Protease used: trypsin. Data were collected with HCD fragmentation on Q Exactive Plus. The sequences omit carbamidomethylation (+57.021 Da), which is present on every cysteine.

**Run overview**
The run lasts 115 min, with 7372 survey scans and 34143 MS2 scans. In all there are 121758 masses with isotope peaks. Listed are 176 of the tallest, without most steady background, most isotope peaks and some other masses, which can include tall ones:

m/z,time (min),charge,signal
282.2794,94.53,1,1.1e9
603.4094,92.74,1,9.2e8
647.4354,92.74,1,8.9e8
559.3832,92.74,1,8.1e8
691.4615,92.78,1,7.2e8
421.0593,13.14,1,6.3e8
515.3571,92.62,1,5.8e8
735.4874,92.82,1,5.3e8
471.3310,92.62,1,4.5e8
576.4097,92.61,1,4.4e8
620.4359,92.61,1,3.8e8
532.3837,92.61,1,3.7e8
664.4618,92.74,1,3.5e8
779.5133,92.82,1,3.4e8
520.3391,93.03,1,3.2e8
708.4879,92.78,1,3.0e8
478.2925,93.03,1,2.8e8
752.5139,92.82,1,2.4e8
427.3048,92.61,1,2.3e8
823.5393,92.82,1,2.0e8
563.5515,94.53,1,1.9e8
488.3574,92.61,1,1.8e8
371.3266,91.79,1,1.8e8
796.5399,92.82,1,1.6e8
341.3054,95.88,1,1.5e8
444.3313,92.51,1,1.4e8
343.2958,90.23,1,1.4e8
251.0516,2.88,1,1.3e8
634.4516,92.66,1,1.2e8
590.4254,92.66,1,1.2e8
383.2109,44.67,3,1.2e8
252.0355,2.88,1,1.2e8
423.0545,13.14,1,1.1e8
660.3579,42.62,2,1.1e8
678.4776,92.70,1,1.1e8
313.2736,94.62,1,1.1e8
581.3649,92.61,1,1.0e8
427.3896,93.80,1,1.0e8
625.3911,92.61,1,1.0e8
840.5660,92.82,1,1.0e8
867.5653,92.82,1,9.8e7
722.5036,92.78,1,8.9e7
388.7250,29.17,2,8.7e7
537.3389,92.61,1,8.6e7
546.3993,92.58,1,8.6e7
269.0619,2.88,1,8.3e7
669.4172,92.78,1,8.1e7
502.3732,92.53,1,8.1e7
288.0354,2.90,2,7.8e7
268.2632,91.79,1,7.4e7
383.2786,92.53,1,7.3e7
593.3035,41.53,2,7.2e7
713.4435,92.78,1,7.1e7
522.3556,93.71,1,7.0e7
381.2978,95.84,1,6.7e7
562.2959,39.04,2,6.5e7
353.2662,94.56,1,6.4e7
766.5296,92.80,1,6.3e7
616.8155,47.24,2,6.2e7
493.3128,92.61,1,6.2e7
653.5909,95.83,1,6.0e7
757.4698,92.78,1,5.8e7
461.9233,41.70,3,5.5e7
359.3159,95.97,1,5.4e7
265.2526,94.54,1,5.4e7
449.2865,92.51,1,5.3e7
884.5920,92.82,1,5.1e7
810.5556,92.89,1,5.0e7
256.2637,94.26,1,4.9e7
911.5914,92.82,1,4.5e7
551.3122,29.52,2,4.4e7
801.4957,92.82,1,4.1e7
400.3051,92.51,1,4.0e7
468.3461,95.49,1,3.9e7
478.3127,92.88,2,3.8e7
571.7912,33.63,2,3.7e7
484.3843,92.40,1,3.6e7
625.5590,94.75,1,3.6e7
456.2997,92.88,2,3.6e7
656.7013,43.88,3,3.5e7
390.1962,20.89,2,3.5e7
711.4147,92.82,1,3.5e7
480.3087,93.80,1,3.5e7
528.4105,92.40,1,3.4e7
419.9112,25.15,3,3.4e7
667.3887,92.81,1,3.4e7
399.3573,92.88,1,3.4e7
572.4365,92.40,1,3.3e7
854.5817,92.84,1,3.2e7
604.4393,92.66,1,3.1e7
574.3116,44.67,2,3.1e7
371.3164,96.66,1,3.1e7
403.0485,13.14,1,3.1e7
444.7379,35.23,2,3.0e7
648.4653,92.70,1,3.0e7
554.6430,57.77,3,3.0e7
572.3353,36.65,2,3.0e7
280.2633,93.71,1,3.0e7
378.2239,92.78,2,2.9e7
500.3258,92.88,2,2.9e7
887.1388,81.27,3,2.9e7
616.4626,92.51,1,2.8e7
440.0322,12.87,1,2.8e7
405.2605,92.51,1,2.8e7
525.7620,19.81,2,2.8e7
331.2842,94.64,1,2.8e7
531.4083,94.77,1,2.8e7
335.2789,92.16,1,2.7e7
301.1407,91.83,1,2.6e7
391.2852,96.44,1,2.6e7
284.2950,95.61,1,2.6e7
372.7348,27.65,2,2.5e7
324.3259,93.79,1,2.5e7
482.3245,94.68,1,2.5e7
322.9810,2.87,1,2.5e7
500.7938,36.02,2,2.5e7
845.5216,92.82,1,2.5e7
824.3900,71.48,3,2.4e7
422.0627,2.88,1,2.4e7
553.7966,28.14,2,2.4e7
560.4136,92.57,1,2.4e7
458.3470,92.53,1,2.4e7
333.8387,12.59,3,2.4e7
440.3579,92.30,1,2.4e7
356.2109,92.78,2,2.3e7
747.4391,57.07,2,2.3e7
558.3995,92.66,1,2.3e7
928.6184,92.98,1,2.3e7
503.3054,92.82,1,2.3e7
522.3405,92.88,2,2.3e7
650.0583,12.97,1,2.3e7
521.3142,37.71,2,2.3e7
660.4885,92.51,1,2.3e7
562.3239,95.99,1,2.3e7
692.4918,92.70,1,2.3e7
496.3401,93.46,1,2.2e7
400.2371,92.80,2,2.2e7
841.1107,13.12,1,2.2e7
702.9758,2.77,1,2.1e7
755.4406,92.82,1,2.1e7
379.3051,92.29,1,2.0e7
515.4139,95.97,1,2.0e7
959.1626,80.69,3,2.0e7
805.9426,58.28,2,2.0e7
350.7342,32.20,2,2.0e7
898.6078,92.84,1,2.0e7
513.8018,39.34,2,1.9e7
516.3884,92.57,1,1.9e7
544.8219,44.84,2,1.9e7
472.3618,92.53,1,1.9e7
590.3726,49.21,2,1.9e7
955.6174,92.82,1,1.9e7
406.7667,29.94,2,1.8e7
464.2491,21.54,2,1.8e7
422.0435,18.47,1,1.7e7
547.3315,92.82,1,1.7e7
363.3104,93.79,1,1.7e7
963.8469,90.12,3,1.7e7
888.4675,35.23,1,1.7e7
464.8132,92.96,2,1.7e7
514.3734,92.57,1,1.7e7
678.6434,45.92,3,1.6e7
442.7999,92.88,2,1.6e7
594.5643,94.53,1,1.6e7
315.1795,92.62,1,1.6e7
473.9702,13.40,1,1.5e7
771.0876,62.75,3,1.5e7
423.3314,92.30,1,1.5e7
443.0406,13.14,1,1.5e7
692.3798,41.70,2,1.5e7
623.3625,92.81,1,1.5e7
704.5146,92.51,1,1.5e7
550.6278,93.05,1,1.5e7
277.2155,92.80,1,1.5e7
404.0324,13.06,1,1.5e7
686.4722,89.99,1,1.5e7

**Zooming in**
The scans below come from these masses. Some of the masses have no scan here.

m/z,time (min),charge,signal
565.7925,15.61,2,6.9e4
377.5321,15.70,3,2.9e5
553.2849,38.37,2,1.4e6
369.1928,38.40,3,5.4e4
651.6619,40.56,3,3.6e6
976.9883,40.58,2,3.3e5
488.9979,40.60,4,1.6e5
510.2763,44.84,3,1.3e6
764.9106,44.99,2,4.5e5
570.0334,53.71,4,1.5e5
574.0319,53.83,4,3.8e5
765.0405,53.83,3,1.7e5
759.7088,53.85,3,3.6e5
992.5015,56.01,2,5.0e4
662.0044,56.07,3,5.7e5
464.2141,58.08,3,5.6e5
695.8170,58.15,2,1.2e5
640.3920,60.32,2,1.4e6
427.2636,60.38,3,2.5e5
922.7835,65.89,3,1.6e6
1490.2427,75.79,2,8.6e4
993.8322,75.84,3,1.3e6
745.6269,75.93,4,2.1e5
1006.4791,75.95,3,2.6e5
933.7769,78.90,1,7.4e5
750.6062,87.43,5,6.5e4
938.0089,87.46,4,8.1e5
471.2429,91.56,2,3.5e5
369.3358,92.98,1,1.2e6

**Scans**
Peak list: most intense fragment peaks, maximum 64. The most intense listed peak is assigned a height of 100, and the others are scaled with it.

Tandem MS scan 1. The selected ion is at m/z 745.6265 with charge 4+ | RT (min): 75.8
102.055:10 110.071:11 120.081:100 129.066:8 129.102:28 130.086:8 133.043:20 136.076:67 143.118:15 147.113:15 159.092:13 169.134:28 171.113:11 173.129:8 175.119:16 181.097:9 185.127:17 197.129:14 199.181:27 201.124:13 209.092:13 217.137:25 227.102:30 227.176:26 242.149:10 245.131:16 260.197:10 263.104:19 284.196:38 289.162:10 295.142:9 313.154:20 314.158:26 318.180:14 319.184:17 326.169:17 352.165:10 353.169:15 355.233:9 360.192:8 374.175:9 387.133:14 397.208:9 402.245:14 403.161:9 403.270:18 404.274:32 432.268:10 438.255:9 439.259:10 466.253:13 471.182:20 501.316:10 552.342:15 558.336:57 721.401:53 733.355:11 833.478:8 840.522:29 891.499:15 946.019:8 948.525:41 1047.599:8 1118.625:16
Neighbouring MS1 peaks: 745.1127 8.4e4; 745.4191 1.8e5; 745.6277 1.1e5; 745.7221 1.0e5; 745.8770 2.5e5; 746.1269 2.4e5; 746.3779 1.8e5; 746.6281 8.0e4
Annotation: 175.119 is y1; 289.162 is y2; 402.245 is y3; 501.316 is y4; 558.336 is y5; 721.401 is y6; 891.499 is y8; 948.525 is y9; 1047.599 is y10; 1118.625 is y11; 245.131 is b2; 374.175 is b3; 733.355 is b6; 466.253 is y9-NH3^2; 217.137 is a2; 326.169 is internal EPV; 360.192 is internal PVY; 387.133 is internal CPE; 397.208 is internal PEVA; 403.161 is internal LCE; 102.055 is immonium E; 133.043 is immonium C(cam); 136.076 is immonium Y
Suggested sequence: LMEPVYLCEIQCPEVAVGGIYGVLNR (confidence 99%)

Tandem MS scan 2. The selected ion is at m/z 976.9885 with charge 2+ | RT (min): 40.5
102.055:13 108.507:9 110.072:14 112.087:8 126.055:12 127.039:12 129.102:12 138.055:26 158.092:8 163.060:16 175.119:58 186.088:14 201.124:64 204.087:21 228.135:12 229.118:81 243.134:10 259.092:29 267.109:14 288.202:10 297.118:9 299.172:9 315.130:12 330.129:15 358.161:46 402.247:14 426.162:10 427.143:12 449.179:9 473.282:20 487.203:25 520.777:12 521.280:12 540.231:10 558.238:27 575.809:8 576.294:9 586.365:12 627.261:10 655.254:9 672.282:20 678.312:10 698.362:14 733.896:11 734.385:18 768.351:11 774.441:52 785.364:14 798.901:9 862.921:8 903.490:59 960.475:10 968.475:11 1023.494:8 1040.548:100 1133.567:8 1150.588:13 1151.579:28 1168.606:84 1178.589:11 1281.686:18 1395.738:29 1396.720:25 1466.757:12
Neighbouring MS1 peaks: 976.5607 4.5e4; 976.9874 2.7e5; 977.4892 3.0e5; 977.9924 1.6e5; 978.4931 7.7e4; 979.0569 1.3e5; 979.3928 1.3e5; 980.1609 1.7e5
Annotation: 175.119 is y1; 288.202 is y2; 402.247 is y3; 473.282 is y4; 586.365 is y5; 774.441 is y7; 903.490 is y8; 1040.548 is y9; 520.777 is y9^2; 1168.606 is y10; 1281.686 is y11; 1395.738 is y12; 698.362 is y12^2; 1466.757 is y13; 733.896 is y13^2; 862.921 is y15^2; 229.118 is b2; 358.161 is b3; 487.203 is b4; 558.238 is b5; 672.282 is b6; 785.364 is b7; 158.092 is y1-NH3; 1150.588 is y10-H2O; 1151.579 is y10-NH3; 575.809 is y10-H2O^2; 576.294 is y10-NH3^2; 540.231 is b5-H2O; 655.254 is b6-NH3; 768.351 is b7-NH3; 201.124 is a2; 968.475 is precursor-NH3^2; 186.088 is internal AN; 228.135 is internal NI; 243.134 is internal LE; 259.092 is internal EE; 267.109 is internal HE; 297.118 is internal EAN-H2O; 299.172 is internal ANI; 315.130 is internal EAN; 330.129 is internal EEA; 102.055 is immonium E; 110.072 is immonium H; 112.087 is immonium R-NH3; 521.280 is y9^2 M+1
Suggested sequence: DLEEANIQHESTLANLR (confidence 99%)

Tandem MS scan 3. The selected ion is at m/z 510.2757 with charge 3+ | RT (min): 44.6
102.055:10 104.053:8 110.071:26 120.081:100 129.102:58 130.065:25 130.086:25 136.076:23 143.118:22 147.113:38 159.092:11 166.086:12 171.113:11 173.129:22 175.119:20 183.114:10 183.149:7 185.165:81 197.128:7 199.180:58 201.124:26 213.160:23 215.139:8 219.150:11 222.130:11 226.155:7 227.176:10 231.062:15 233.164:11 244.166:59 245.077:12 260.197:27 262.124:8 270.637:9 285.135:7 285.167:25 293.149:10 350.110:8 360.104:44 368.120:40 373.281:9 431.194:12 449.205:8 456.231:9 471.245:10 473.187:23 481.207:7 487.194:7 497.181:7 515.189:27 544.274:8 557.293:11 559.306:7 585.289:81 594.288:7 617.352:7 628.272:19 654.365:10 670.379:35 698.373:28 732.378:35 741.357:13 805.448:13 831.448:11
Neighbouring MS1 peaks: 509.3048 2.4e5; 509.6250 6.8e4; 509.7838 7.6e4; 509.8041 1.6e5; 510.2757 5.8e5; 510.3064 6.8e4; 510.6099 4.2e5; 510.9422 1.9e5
Annotation: nothing assigned
Suggested sequence: no peptide assigned

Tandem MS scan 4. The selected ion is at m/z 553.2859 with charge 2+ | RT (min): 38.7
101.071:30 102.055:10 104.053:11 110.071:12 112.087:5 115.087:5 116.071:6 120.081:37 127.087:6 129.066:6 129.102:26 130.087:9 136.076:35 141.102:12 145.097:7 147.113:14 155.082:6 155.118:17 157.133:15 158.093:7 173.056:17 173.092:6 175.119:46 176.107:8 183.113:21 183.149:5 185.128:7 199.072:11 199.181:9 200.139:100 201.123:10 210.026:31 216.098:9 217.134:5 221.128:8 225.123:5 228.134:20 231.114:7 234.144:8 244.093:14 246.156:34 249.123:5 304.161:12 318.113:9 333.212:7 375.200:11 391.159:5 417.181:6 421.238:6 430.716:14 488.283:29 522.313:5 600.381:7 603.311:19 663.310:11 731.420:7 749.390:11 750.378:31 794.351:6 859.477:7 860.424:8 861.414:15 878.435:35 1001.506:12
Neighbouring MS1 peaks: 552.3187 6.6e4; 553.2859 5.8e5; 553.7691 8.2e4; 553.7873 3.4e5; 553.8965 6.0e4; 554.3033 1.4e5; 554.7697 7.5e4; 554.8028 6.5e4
Annotation: 175.119 is y1; 246.156 is y2; 375.200 is y3; 488.283 is y4; 603.311 is y5; 750.378 is y6; 878.435 is y7; 228.134 is b2; 158.093 is y1-NH3; 861.414 is y7-NH3; 430.716 is y7-H2O^2; 200.139 is a2; 391.159 is internal QFD; 101.071 is immonium Q; 102.055 is immonium E; 112.087 is immonium R-NH3; 120.081 is immonium F
Suggested sequence: NIQFDIEAR (confidence 99%)

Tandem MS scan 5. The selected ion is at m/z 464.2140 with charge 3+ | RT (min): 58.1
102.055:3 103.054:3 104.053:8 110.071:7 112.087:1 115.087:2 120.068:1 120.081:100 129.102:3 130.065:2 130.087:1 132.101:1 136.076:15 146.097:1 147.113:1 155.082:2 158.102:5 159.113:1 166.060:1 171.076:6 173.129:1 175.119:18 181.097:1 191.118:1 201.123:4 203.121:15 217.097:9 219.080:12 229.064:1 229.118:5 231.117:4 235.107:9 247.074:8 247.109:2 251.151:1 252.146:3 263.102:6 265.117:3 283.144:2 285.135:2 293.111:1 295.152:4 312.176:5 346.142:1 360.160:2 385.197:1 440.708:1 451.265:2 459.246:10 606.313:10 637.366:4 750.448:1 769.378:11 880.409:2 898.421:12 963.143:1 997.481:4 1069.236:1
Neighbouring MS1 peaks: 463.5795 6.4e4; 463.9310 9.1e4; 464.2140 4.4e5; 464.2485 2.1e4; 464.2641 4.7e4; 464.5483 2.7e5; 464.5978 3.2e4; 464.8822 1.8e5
Annotation: 175.119 is y1; 312.176 is y2; 459.246 is y3; 606.313 is y4; 769.378 is y5; 385.197 is y5^2; 898.421 is y6; 997.481 is y7; 263.102 is b2; 295.152 is y2-NH3; 880.409 is y6-H2O; 440.708 is y6-H2O^2; 235.107 is a2; 201.123 is internal VE-CO; 203.121 is internal MV-CO; 219.080 is internal DM-CO; 229.118 is internal VE; 231.117 is internal MV; 247.074 is internal DM; 265.117 is internal EY-CO; 285.135 is internal FH; 293.111 is internal EY; 346.142 is internal DMV; 360.160 is internal MVE; 102.055 is immonium E; 104.053 is immonium M; 110.071 is immonium H; 112.087 is immonium R-NH3; 120.081 is immonium F; 136.076 is immonium Y
Suggested sequence: FDMVEYFFHR (confidence 99%)

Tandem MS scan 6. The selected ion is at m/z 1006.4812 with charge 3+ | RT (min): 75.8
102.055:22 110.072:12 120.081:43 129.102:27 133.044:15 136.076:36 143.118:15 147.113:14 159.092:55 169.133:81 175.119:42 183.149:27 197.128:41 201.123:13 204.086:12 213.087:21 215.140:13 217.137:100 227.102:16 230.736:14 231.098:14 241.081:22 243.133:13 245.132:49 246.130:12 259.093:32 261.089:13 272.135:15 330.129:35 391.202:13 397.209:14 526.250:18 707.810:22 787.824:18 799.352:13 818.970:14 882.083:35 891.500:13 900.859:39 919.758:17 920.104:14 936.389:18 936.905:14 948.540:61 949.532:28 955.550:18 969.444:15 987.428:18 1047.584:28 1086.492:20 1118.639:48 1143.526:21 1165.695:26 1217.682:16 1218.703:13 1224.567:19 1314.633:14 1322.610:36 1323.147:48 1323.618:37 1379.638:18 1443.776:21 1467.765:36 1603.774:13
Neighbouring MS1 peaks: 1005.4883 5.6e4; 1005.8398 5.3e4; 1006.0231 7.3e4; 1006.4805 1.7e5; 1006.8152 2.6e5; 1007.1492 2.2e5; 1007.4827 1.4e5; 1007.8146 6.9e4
Annotation: 175.119 is y1; 891.500 is y8; 948.540 is y9; 1047.584 is y10; 1118.639 is y11; 1217.682 is y12; 1443.776 is y14; 1086.492 is y19^2; 1224.567 is y21^2; 1322.610 is y23^2; 882.083 is y23^3; 245.132 is b2; 272.135 is y2-NH3; 217.137 is a2; 397.209 is internal PEVA; 102.055 is immonium E; 133.044 is immonium C(cam); 136.076 is immonium Y
Suggested sequence: LMEPVYLCEIQCPEVAVGGIYGVLNR + a calcium ion in place of two protons (+37.947 Da) (site open) (confidence 40%); other (confidence 60%)

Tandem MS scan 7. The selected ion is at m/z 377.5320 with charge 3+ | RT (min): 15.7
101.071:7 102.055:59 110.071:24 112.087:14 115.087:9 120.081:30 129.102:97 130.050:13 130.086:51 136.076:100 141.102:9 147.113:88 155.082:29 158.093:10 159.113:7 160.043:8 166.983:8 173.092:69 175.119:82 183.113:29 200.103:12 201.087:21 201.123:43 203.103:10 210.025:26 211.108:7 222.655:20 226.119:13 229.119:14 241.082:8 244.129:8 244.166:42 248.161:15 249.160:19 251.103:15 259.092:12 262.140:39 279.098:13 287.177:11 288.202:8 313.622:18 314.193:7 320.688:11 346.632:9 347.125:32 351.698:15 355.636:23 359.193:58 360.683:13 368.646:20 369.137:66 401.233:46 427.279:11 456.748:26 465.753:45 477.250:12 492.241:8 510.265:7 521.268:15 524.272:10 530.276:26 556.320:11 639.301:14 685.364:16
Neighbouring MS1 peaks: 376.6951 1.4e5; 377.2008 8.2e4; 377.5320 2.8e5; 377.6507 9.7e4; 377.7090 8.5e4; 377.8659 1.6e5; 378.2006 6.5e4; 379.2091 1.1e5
Annotation: 175.119 is y1; 222.655 is y3^2; 287.177 is y4^2; 351.698 is y5^2; 401.233 is y6^2; 465.753 is y7^2; 530.276 is y8^2; 201.087 is b2; 158.093 is y1-NH3; 314.193 is y2-NH3; 427.279 is y3-NH3; 556.320 is y4-NH3; 685.364 is y5-NH3; 456.748 is y7-H2O^2; 521.268 is y8-H2O^2; 173.092 is a2; 102.055 is immonium E; 112.087 is immonium R-NH3
Suggested sequence: AEEVEEIRR (confidence 99%)

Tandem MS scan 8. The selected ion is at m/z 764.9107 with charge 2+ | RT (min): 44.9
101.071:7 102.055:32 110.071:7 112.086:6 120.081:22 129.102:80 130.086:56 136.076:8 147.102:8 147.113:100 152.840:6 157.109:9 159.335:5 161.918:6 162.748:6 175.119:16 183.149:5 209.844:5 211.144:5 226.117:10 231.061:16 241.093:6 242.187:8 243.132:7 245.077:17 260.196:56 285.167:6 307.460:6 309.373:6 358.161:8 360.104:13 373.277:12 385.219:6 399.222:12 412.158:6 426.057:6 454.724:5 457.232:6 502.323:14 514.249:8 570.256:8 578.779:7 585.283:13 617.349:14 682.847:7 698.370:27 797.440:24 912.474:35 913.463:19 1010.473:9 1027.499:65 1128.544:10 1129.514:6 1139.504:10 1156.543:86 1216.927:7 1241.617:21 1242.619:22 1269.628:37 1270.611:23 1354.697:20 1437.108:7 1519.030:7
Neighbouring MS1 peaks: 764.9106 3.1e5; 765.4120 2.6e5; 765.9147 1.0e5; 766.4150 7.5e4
Annotation: nothing assigned
Suggested sequence: unassigned

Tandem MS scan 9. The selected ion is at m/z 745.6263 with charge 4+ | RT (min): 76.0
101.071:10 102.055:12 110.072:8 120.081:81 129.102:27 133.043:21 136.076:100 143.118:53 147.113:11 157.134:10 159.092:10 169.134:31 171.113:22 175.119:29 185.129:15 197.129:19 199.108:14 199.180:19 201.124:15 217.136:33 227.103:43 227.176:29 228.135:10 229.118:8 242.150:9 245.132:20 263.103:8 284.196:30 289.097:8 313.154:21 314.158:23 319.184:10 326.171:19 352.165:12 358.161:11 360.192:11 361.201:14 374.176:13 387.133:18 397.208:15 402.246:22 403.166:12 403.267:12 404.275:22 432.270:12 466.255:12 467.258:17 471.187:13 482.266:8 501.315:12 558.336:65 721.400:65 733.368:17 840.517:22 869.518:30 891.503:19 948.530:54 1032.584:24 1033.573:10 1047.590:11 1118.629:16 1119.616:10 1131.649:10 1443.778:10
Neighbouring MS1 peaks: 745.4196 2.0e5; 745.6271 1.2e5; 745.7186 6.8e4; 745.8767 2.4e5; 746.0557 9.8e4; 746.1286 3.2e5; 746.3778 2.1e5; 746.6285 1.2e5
The same precursor as scan 1 and at about the same time. Shared peaks include scan 1's y3, y4, y5, y6, y8, y9, y10 and y11.
Annotation: 175.119 is y1; 402.246 is y3; 501.315 is y4; 558.336 is y5; 721.400 is y6; 361.201 is y6^2; 891.503 is y8; 948.530 is y9; 1047.590 is y10; 1118.629 is y11; 1443.778 is y14; 245.132 is b2; 374.176 is b3; 733.368 is b6; 466.255 is y9-NH3^2; 217.136 is a2; 228.135 is internal AVG; 326.171 is internal EPV; 360.192 is internal PVY; 387.133 is internal CPE; 397.208 is internal PEVA; 403.166 is internal LCE; 101.071 is immonium Q; 102.055 is immonium E; 133.043 is immonium C(cam); 136.076 is immonium Y
Suggested sequence: LMEPVYLCEIQCPEVAVGGIYGVLNR (confidence 99%)

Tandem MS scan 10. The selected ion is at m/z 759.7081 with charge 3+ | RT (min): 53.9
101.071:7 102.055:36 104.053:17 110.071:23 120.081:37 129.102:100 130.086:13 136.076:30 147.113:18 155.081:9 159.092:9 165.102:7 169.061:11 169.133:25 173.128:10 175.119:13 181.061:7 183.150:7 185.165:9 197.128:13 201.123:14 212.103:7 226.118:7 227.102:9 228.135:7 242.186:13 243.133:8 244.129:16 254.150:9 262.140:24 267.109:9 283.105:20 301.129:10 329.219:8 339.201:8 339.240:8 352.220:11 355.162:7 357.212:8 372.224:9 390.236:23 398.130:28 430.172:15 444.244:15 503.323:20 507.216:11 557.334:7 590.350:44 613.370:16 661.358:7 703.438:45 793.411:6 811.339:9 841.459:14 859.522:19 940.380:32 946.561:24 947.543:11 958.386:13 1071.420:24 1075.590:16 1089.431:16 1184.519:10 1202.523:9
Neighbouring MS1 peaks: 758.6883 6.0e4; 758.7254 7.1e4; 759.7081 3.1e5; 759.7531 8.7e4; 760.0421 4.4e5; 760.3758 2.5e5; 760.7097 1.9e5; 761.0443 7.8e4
Annotation: 147.113 is y1; 262.140 is y2; 390.236 is y3; 503.323 is y4; 590.350 is y5; 703.438 is y6; 352.220 is y6^2; 859.522 is y8; 946.561 is y9; 1075.590 is y10; 793.411 is y14^2; 958.386 is b8; 1089.431 is b9; 1202.523 is b10; 129.102 is y1-H2O; 130.086 is y1-NH3; 244.129 is y2-H2O; 372.224 is y3-H2O; 169.061 is b2-H2O; 283.105 is b3-H2O; 398.130 is b4-H2O; 811.339 is b7-H2O; 940.380 is b8-H2O; 1071.420 is b9-H2O; 1184.519 is b10-H2O; 102.055 is a1; 173.128 is internal IS-CO; 201.123 is internal IS; 242.186 is internal LK; 243.133 is internal IE; 267.109 is internal HE; 301.129 is internal YH; 329.219 is internal SLK; 357.212 is internal LKD; 430.172 is internal YHE; 444.244 is internal SLKD; 104.053 is immonium M; 110.071 is immonium H; 136.076 is immonium Y
Suggested sequence: EGNDLYHEMIESGVISLKDK (confidence 99%)

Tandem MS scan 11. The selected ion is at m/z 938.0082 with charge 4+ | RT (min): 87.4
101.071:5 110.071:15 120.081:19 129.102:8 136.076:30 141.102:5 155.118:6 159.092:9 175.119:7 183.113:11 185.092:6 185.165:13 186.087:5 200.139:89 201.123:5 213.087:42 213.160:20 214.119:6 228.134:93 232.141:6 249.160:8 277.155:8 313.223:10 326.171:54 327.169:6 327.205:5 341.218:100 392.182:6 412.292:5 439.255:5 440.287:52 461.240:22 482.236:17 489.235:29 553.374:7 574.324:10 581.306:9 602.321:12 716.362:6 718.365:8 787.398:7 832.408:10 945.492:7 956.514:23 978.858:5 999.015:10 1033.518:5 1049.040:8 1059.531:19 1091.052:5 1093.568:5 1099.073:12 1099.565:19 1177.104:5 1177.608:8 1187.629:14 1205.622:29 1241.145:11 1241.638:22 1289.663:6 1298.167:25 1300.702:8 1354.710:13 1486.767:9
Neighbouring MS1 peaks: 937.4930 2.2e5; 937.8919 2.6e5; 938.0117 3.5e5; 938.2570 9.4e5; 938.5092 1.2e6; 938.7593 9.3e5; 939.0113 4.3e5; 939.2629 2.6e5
Annotation: 175.119 is y1; 232.141 is y2; 482.236 is y4; 581.306 is y5; 718.365 is y6; 832.408 is y7; 945.492 is y8; 1059.531 is y9; 1187.629 is y10; 1300.702 is y11; 999.015 is y16^2; 1099.073 is y18^2; 1177.104 is y20^2; 1205.622 is y21^2; 1241.145 is y22^2; 1298.167 is y23^2; 1354.710 is y24^2; 228.134 is b2; 341.218 is b3; 440.287 is b4; 553.374 is b5; 1289.663 is y23-NH3^2; 200.139 is a2; 313.223 is a3; 412.292 is a4; 183.113 is internal VT-H2O; 185.092 is internal PD-CO; 185.165 is internal LV-CO; 186.087 is internal NA; 201.123 is internal VT; 213.087 is internal PD; 213.160 is internal LV; 214.119 is internal GGV; 249.160 is internal LY-CO; 277.155 is internal LY; 326.171 is internal IPD; 392.182 is internal DLY; 439.255 is internal IPDL; 489.235 is internal PDLY; 602.321 is internal PDLYI; 716.362 is internal PDLYIN; 110.071 is immonium H; 120.081 is immonium F; 136.076 is immonium Y; 159.092 is immonium W; 1099.565 is y18^2 M+1; 1177.608 is y20^2 M+1; 1241.638 is y22^2 M+1
Suggested sequence: NILVIPDLYINAGGVTVSFFEWLKNLNHVSYGR (confidence 99%)

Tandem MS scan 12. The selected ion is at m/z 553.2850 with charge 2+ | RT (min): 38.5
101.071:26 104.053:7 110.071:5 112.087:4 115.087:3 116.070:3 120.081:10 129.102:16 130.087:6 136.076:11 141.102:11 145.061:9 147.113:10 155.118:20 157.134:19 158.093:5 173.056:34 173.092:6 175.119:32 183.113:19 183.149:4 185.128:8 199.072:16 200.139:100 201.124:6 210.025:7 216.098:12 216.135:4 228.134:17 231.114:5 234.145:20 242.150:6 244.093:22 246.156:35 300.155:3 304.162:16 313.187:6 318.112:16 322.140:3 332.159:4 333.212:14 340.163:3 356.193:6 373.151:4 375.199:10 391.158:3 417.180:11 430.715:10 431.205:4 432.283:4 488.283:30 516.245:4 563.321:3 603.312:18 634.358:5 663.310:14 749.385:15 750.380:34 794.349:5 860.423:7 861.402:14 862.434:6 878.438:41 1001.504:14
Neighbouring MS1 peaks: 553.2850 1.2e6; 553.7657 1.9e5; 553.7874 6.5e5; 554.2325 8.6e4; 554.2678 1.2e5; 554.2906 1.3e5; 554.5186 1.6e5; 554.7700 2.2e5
Same precursor as scan 4 and at about the same time. Shared peaks include scan 4's b2, y1, y2, y3, y4, y5, y6 and y7.
Annotation: 175.119 is y1; 246.156 is y2; 375.199 is y3; 488.283 is y4; 603.312 is y5; 750.380 is y6; 878.438 is y7; 228.134 is b2; 356.193 is b3; 860.423 is b7; 158.093 is y1-NH3; 430.715 is y7-H2O^2; 431.205 is y7-NH3^2; 200.139 is a2; 242.150 is internal IQ; 391.158 is internal QFD; 101.071 is immonium Q; 112.087 is immonium R-NH3; 120.081 is immonium F
Suggested sequence: NIQFDIEAR (confidence 99%)

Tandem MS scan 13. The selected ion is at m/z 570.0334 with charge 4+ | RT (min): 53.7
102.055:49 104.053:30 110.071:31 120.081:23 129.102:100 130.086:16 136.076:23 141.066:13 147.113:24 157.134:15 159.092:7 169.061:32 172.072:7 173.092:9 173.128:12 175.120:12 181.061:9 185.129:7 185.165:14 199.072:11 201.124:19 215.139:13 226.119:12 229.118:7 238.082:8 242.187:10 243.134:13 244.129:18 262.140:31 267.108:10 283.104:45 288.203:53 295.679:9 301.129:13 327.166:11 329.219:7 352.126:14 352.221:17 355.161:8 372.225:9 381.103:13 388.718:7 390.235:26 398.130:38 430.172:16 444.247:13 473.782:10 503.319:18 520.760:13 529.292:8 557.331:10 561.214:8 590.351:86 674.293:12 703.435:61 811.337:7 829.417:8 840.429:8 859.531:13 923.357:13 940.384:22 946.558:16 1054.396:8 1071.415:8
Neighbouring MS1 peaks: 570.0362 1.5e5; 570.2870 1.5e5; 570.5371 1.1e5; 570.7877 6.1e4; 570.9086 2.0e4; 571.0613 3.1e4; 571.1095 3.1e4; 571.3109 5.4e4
Same neutral mass as scan 10, in a different charge state and at about the same time. The peaks in common include that scan's y2, y3, y4, y5, y6, y6^2, y8 and y9.
Annotation: 147.113 is y1; 262.140 is y2; 390.235 is y3; 503.319 is y4; 590.351 is y5; 295.679 is y5^2; 703.435 is y6; 352.221 is y6^2; 859.531 is y8; 946.558 is y9; 473.782 is y9^2; 129.102 is y1-H2O; 130.086 is y1-NH3; 244.129 is y2-H2O; 372.225 is y3-H2O; 169.061 is b2-H2O; 283.104 is b3-H2O; 398.130 is b4-H2O; 811.337 is b7-H2O; 940.384 is b8-H2O; 1071.415 is b9-H2O; 102.055 is a1; 172.072 is internal GN; 173.128 is internal IS-CO; 201.124 is internal IS; 215.139 is internal IE-CO; 229.118 is internal DL; 242.187 is internal LK; 243.134 is internal IE; 267.108 is internal HE; 301.129 is internal YH; 329.219 is internal SLK; 430.172 is internal YHE; 444.247 is internal SLKD; 561.214 is internal YHEM; 104.053 is immonium M; 110.071 is immonium H; 136.076 is immonium Y
Suggested sequence: EGNDLYHEMIESGVISLKDK (confidence 90%)

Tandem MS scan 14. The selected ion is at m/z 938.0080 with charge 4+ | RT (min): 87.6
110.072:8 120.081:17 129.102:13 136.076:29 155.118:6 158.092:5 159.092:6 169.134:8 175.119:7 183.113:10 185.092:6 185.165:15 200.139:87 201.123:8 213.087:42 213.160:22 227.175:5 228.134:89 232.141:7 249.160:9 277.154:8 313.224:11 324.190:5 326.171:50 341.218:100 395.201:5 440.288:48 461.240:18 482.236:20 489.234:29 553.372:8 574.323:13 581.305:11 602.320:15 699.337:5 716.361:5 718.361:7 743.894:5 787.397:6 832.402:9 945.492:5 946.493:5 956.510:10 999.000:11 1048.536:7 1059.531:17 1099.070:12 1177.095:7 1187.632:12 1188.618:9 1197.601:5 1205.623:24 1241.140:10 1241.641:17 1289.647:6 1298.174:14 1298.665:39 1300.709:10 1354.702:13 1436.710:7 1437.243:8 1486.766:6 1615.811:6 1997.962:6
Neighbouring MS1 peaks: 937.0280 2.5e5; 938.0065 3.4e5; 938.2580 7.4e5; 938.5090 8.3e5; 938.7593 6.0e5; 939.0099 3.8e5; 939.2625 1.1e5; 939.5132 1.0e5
Same precursor as scan 11 and at about the same time. Recurring here: that scan's y11, y16^2, y18^2, y20^2, y21^2, y22^2, y23^2 and y24^2.
Annotation: 175.119 is y1; 232.141 is y2; 395.201 is y3; 482.236 is y4; 581.305 is y5; 718.361 is y6; 832.402 is y7; 945.492 is y8; 1059.531 is y9; 1187.632 is y10; 1300.709 is y11; 1486.766 is y12; 743.894 is y12^2; 1615.811 is y13; 999.000 is y16^2; 1048.536 is y17^2; 1099.070 is y18^2; 1177.095 is y20^2; 1205.623 is y21^2; 1241.140 is y22^2; 1298.174 is y23^2; 1354.702 is y24^2; 228.134 is b2; 341.218 is b3; 440.288 is b4; 553.372 is b5; 158.092 is y1-NH3; 946.493 is y15-H2O^2; 1289.647 is y23-NH3^2; 324.190 is b3-NH3; 200.139 is a2; 313.224 is a3; 183.113 is internal VT-H2O; 185.092 is internal PD-CO; 185.165 is internal LV-CO; 201.123 is internal VT; 213.087 is internal PD; 213.160 is internal LV; 227.175 is internal IL; 249.160 is internal LY-CO; 277.154 is internal LY; 326.171 is internal IPD; 489.234 is internal PDLY; 602.320 is internal PDLYI; 716.361 is internal PDLYIN; 110.072 is immonium H; 120.081 is immonium F; 136.076 is immonium Y; 159.092 is immonium W; 1241.641 is y22^2 M+1; 1298.665 is y23^2 M+1
Suggested sequence: NILVIPDLYINAGGVTVSFFEWLKNLNHVSYGR (confidence 99%)

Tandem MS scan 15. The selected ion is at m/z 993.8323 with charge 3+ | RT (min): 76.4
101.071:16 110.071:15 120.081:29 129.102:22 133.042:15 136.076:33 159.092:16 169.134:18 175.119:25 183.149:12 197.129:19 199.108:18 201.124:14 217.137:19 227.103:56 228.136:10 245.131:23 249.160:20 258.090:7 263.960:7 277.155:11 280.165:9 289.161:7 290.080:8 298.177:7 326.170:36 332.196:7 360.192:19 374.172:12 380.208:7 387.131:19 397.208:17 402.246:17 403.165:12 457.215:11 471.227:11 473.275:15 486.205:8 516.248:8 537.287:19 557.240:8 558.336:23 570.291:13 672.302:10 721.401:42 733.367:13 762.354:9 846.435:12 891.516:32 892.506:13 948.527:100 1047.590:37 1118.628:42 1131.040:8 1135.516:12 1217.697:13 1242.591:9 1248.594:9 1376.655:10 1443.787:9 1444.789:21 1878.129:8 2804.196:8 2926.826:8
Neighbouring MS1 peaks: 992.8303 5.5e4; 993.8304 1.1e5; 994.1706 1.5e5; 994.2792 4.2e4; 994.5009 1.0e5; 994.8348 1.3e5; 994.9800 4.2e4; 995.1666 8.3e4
The same neutral mass as scan 9, in a different charge state and at about the same time. Shared peaks include that scan's y3, y5, y6, y8, y9, y10, y11 and y14.
Annotation: 175.119 is y1; 289.161 is y2; 402.246 is y3; 558.336 is y5; 721.401 is y6; 891.516 is y8; 948.527 is y9; 1047.590 is y10; 1118.628 is y11; 1217.697 is y12; 1443.787 is y14; 245.131 is b2; 374.172 is b3; 471.227 is b4; 570.291 is b5; 733.367 is b6; 846.435 is b7; 1135.516 is b9; 1248.594 is b10; 1376.655 is b11; 217.137 is a2; 169.134 is internal PV-CO; 197.129 is internal PV; 199.108 is internal EP-CO; 227.103 is internal EP; 228.136 is internal LN; 249.160 is internal YL-CO; 258.090 is internal CP; 277.155 is internal YL; 290.080 is internal CE; 326.170 is internal EPV; 360.192 is internal PVY; 387.131 is internal CPE; 397.208 is internal PEVA; 403.165 is internal LCE; 473.275 is internal PVYL; 516.248 is internal LCEI; 101.071 is immonium Q; 133.042 is immonium C(cam); 136.076 is immonium Y
Suggested sequence: LMEPVYLCEIQCPEVAVGGIYGVLNR (confidence 99%)

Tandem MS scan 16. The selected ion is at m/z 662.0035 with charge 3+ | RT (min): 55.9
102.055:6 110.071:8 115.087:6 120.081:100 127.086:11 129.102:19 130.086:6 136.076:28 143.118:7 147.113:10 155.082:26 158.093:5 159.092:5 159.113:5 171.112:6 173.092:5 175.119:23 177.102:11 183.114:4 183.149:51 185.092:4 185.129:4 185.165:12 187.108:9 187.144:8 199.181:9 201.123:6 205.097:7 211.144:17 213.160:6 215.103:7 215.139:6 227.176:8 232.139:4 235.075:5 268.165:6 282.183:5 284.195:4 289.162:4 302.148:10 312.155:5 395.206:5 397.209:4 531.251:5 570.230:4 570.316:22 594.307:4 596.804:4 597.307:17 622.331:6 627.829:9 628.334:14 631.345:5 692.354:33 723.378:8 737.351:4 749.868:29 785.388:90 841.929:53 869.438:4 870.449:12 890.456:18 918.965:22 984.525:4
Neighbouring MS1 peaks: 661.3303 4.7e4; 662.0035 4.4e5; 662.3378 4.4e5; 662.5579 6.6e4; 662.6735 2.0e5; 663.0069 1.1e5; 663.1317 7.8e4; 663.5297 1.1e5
Annotation: 175.119 is y1; 232.139 is y2; 395.206 is y3; 622.331 is y5; 723.378 is y6; 870.449 is y7; 570.316 is y9^2; 627.829 is y10^2; 692.354 is y11^2; 749.868 is y12^2; 785.388 is y13^2; 841.929 is y14^2; 890.456 is y15^2; 918.965 is y16^2; 205.097 is b2; 302.148 is b3; 158.093 is y1-NH3; 177.102 is a2; 127.086 is internal GP-CO; 155.082 is internal GP; 183.149 is internal PL-CO; 185.129 is internal LA; 211.144 is internal PL; 268.165 is internal GPL; 282.183 is internal PLA; 397.209 is internal PLAD; 102.055 is immonium E; 120.081 is immonium F; 136.076 is immonium Y
Suggested sequence: FGPLADEDRIFTNLYGR (confidence 99%)

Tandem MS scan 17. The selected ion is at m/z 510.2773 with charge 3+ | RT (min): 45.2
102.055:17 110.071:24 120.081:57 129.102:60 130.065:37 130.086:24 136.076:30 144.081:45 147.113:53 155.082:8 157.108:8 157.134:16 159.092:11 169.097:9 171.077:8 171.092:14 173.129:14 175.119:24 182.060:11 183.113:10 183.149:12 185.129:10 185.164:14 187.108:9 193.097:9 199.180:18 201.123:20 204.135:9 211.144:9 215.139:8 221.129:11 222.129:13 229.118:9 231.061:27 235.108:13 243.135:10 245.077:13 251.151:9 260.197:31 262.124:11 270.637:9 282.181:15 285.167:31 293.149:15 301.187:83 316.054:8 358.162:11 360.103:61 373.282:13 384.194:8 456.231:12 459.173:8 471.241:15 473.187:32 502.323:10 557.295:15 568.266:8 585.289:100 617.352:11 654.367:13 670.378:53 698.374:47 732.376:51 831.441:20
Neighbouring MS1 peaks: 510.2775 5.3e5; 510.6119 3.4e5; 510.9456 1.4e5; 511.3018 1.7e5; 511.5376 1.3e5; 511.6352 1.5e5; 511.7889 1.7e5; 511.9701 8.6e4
Annotation: nothing assigned
Suggested sequence: no peptide assigned

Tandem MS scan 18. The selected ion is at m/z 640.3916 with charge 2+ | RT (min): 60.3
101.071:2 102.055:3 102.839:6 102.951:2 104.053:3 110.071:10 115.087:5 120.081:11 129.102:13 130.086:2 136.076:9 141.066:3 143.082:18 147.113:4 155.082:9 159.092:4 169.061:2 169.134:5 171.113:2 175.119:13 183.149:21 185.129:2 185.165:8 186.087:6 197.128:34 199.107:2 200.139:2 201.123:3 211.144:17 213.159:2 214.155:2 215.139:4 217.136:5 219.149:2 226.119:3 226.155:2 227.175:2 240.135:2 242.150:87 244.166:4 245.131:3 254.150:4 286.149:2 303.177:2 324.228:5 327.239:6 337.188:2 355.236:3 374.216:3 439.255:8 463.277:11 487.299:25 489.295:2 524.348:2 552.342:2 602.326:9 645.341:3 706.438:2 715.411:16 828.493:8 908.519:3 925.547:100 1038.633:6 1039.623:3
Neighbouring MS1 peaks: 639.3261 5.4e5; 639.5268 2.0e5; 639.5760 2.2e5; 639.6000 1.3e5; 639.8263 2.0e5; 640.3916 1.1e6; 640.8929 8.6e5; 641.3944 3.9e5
Annotation: 175.119 is y1; 303.177 is y2; 374.216 is y3; 487.299 is y4; 602.326 is y5; 715.411 is y6; 828.493 is y7; 925.547 is y8; 463.277 is y8^2; 1038.633 is y9; 242.150 is b3; 355.236 is b4; 286.149 is y2-NH3; 908.519 is y8-NH3; 101.071 is a2; 214.155 is a3; 327.239 is a4; 183.149 is internal LP-CO; 185.129 is internal AL; 211.144 is internal LP; 227.175 is internal LL; 324.228 is internal LLP; 439.255 is internal PLLD; 552.342 is internal PLLDI
Suggested sequence: GALLPLLDIAQR (confidence 99%)

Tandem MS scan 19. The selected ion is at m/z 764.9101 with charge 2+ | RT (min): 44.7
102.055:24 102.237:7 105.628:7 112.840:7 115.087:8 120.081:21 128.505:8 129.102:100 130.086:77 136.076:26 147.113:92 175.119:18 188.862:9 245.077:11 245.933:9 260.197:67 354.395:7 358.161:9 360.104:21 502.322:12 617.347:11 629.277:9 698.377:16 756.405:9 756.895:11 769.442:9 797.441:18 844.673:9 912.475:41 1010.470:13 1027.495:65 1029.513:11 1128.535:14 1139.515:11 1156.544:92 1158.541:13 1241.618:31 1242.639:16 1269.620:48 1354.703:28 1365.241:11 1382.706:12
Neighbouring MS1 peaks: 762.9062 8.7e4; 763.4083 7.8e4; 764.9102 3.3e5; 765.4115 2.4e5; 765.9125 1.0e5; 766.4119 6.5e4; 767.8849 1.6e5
Annotation: nothing assigned
Suggested sequence: unknown

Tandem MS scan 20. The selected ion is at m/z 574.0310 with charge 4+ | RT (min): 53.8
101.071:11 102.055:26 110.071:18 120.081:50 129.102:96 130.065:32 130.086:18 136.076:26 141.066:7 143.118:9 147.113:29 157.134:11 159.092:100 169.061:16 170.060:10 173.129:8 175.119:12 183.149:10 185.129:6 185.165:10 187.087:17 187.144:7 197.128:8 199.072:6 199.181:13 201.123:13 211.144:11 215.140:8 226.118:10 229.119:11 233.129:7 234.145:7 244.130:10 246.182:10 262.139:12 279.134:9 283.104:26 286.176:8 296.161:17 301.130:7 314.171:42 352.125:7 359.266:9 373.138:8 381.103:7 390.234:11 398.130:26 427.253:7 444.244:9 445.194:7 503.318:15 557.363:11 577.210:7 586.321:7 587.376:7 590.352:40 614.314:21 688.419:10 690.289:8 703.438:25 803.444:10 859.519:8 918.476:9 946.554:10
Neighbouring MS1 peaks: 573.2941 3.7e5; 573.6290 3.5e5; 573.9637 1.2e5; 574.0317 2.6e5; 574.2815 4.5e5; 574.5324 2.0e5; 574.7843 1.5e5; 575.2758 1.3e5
Against scan 13, this peptide measures about 15.99 Da heavier. The peaks in common include scan 13's y1, y2, y3, y4, y5, y6, y8 and y9.
Annotation: 147.113 is y1; 262.139 is y2; 390.234 is y3; 503.318 is y4; 590.352 is y5; 703.438 is y6; 859.519 is y8; 946.554 is y9; 129.102 is y1-H2O; 130.086 is y1-NH3; 244.130 is y2-H2O; 169.061 is b2-H2O; 283.104 is b3-H2O; 398.130 is b4-H2O; 102.055 is a1; 444.244 is internal SLKD; 577.210 is internal YHEM[Oxidation]; 110.071 is immonium H; 136.076 is immonium Y
Suggested sequence: EGNDLYHEM[Oxidation]IESGVISLKDK (confidence 90%)

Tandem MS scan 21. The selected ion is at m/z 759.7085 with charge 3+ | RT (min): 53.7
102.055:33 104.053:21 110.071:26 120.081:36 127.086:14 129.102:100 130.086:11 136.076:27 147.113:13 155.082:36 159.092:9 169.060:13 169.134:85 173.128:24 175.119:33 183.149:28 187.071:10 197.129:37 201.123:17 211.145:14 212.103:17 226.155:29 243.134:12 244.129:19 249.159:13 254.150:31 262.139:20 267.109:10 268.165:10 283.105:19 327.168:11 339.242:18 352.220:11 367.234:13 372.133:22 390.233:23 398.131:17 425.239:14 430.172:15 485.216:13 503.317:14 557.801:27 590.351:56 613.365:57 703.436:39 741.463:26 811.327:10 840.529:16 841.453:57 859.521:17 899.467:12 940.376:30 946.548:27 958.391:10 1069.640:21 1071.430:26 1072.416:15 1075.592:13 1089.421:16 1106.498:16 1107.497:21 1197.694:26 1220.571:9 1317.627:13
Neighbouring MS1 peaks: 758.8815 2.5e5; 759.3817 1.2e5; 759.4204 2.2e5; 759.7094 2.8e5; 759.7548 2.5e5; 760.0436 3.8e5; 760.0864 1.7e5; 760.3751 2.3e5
The same neutral mass as scan 13, at another charge and at about the same time. Shared peaks include that scan's y2, y3, y4, y5, y6, y6^2, y8 and y9.
Annotation: 147.113 is y1; 262.139 is y2; 390.233 is y3; 503.317 is y4; 590.351 is y5; 703.436 is y6; 352.220 is y6^2; 859.521 is y8; 946.548 is y9; 1075.592 is y10; 187.071 is b2; 958.391 is b8; 1089.421 is b9; 129.102 is y1-H2O; 130.086 is y1-NH3; 244.129 is y2-H2O; 169.060 is b2-H2O; 283.105 is b3-H2O; 398.131 is b4-H2O; 811.327 is b7-H2O; 940.376 is b8-H2O; 1071.430 is b9-H2O; 1072.416 is b9-NH3; 102.055 is a1; 430.172 is internal YHE; 104.053 is immonium M; 110.071 is immonium H; 136.076 is immonium Y
Suggested sequence: EGNDLYHEMIESGVISLKDK (confidence 99%)

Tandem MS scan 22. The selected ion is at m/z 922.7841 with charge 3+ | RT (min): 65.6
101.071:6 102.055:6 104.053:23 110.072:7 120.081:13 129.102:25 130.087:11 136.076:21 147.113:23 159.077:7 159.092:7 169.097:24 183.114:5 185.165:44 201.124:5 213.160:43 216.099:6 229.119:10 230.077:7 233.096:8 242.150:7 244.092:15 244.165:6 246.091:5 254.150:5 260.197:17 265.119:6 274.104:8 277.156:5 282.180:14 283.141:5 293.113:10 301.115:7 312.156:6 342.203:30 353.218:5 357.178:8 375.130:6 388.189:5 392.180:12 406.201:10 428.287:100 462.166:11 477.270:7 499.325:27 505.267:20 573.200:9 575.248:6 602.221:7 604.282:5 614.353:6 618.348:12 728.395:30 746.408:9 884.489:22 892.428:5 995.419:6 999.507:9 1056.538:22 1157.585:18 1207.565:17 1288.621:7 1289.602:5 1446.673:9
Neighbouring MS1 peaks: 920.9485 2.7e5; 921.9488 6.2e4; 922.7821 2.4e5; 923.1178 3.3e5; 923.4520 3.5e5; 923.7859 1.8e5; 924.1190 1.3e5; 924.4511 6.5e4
Annotation: 147.113 is y1; 260.197 is y2; 428.287 is y4; 499.325 is y5; 614.353 is y6; 728.395 is y7; 884.489 is y9; 999.507 is y10; 1056.538 is y11; 1157.585 is y12; 1288.621 is y13; 213.160 is b2; 342.203 is b3; 1207.565 is b10; 129.102 is y1-H2O; 130.087 is y1-NH3; 185.165 is a2; 159.077 is internal SA; 169.097 is internal AP; 183.114 is internal IS-H2O; 201.124 is internal IS; 216.099 is internal QS; 229.119 is internal VE; 230.077 is internal ND; 233.096 is internal MT; 242.150 is internal LQ; 244.092 is internal NE; 274.104 is internal TGD; 282.180 is internal PAL; 301.115 is internal NDA; 353.218 is internal APAL; 357.178 is internal NEI; 101.071 is immonium Q; 102.055 is immonium E; 104.053 is immonium M; 120.081 is immonium F
Suggested sequence: IVEFLQSM[Oxidation]NEISAMTGDGVNDAPALK (confidence 99%)

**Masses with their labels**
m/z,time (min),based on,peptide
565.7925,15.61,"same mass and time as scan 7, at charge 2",AEEVEEIRR
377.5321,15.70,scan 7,AEEVEEIRR
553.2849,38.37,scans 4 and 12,NIQFDIEAR
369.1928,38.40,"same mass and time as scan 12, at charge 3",NIQFDIEAR
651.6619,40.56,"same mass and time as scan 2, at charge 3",DLEEANIQHESTLANLR
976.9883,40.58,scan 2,DLEEANIQHESTLANLR
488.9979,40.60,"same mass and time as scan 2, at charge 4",DLEEANIQHESTLANLR
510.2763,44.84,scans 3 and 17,unknown
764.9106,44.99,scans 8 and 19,unknown
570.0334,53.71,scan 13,EGNDLYHEMIESGVISLKDK
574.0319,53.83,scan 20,EGNDLYHEM[Oxidation]IESGVISLKDK
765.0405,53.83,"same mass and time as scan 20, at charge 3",EGNDLYHEM[Oxidation]IESGVISLKDK
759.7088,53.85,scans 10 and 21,EGNDLYHEMIESGVISLKDK
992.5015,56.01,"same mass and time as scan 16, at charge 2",FGPLADEDRIFTNLYGR
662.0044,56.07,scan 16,FGPLADEDRIFTNLYGR
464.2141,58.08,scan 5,FDMVEYFFHR
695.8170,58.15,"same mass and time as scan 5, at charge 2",FDMVEYFFHR
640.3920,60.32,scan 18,GALLPLLDIAQR
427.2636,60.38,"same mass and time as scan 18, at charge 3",GALLPLLDIAQR
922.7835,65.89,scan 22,IVEFLQSM[Oxidation]NEISAMTGDGVNDAPALK
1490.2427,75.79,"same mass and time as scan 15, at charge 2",LMEPVYLCEIQCPEVAVGGIYGVLNR
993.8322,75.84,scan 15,LMEPVYLCEIQCPEVAVGGIYGVLNR
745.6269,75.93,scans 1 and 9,LMEPVYLCEIQCPEVAVGGIYGVLNR
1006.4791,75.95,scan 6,LMEPVYLCEIQCPEVAVGGIYGVLNR with a calcium ion in place of two protons (+37.947 Da) (unlocalised) (only a guess)
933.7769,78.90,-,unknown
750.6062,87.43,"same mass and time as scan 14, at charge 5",NILVIPDLYINAGGVTVSFFEWLKNLNHVSYGR
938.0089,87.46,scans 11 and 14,NILVIPDLYINAGGVTVSFFEWLKNLNHVSYGR
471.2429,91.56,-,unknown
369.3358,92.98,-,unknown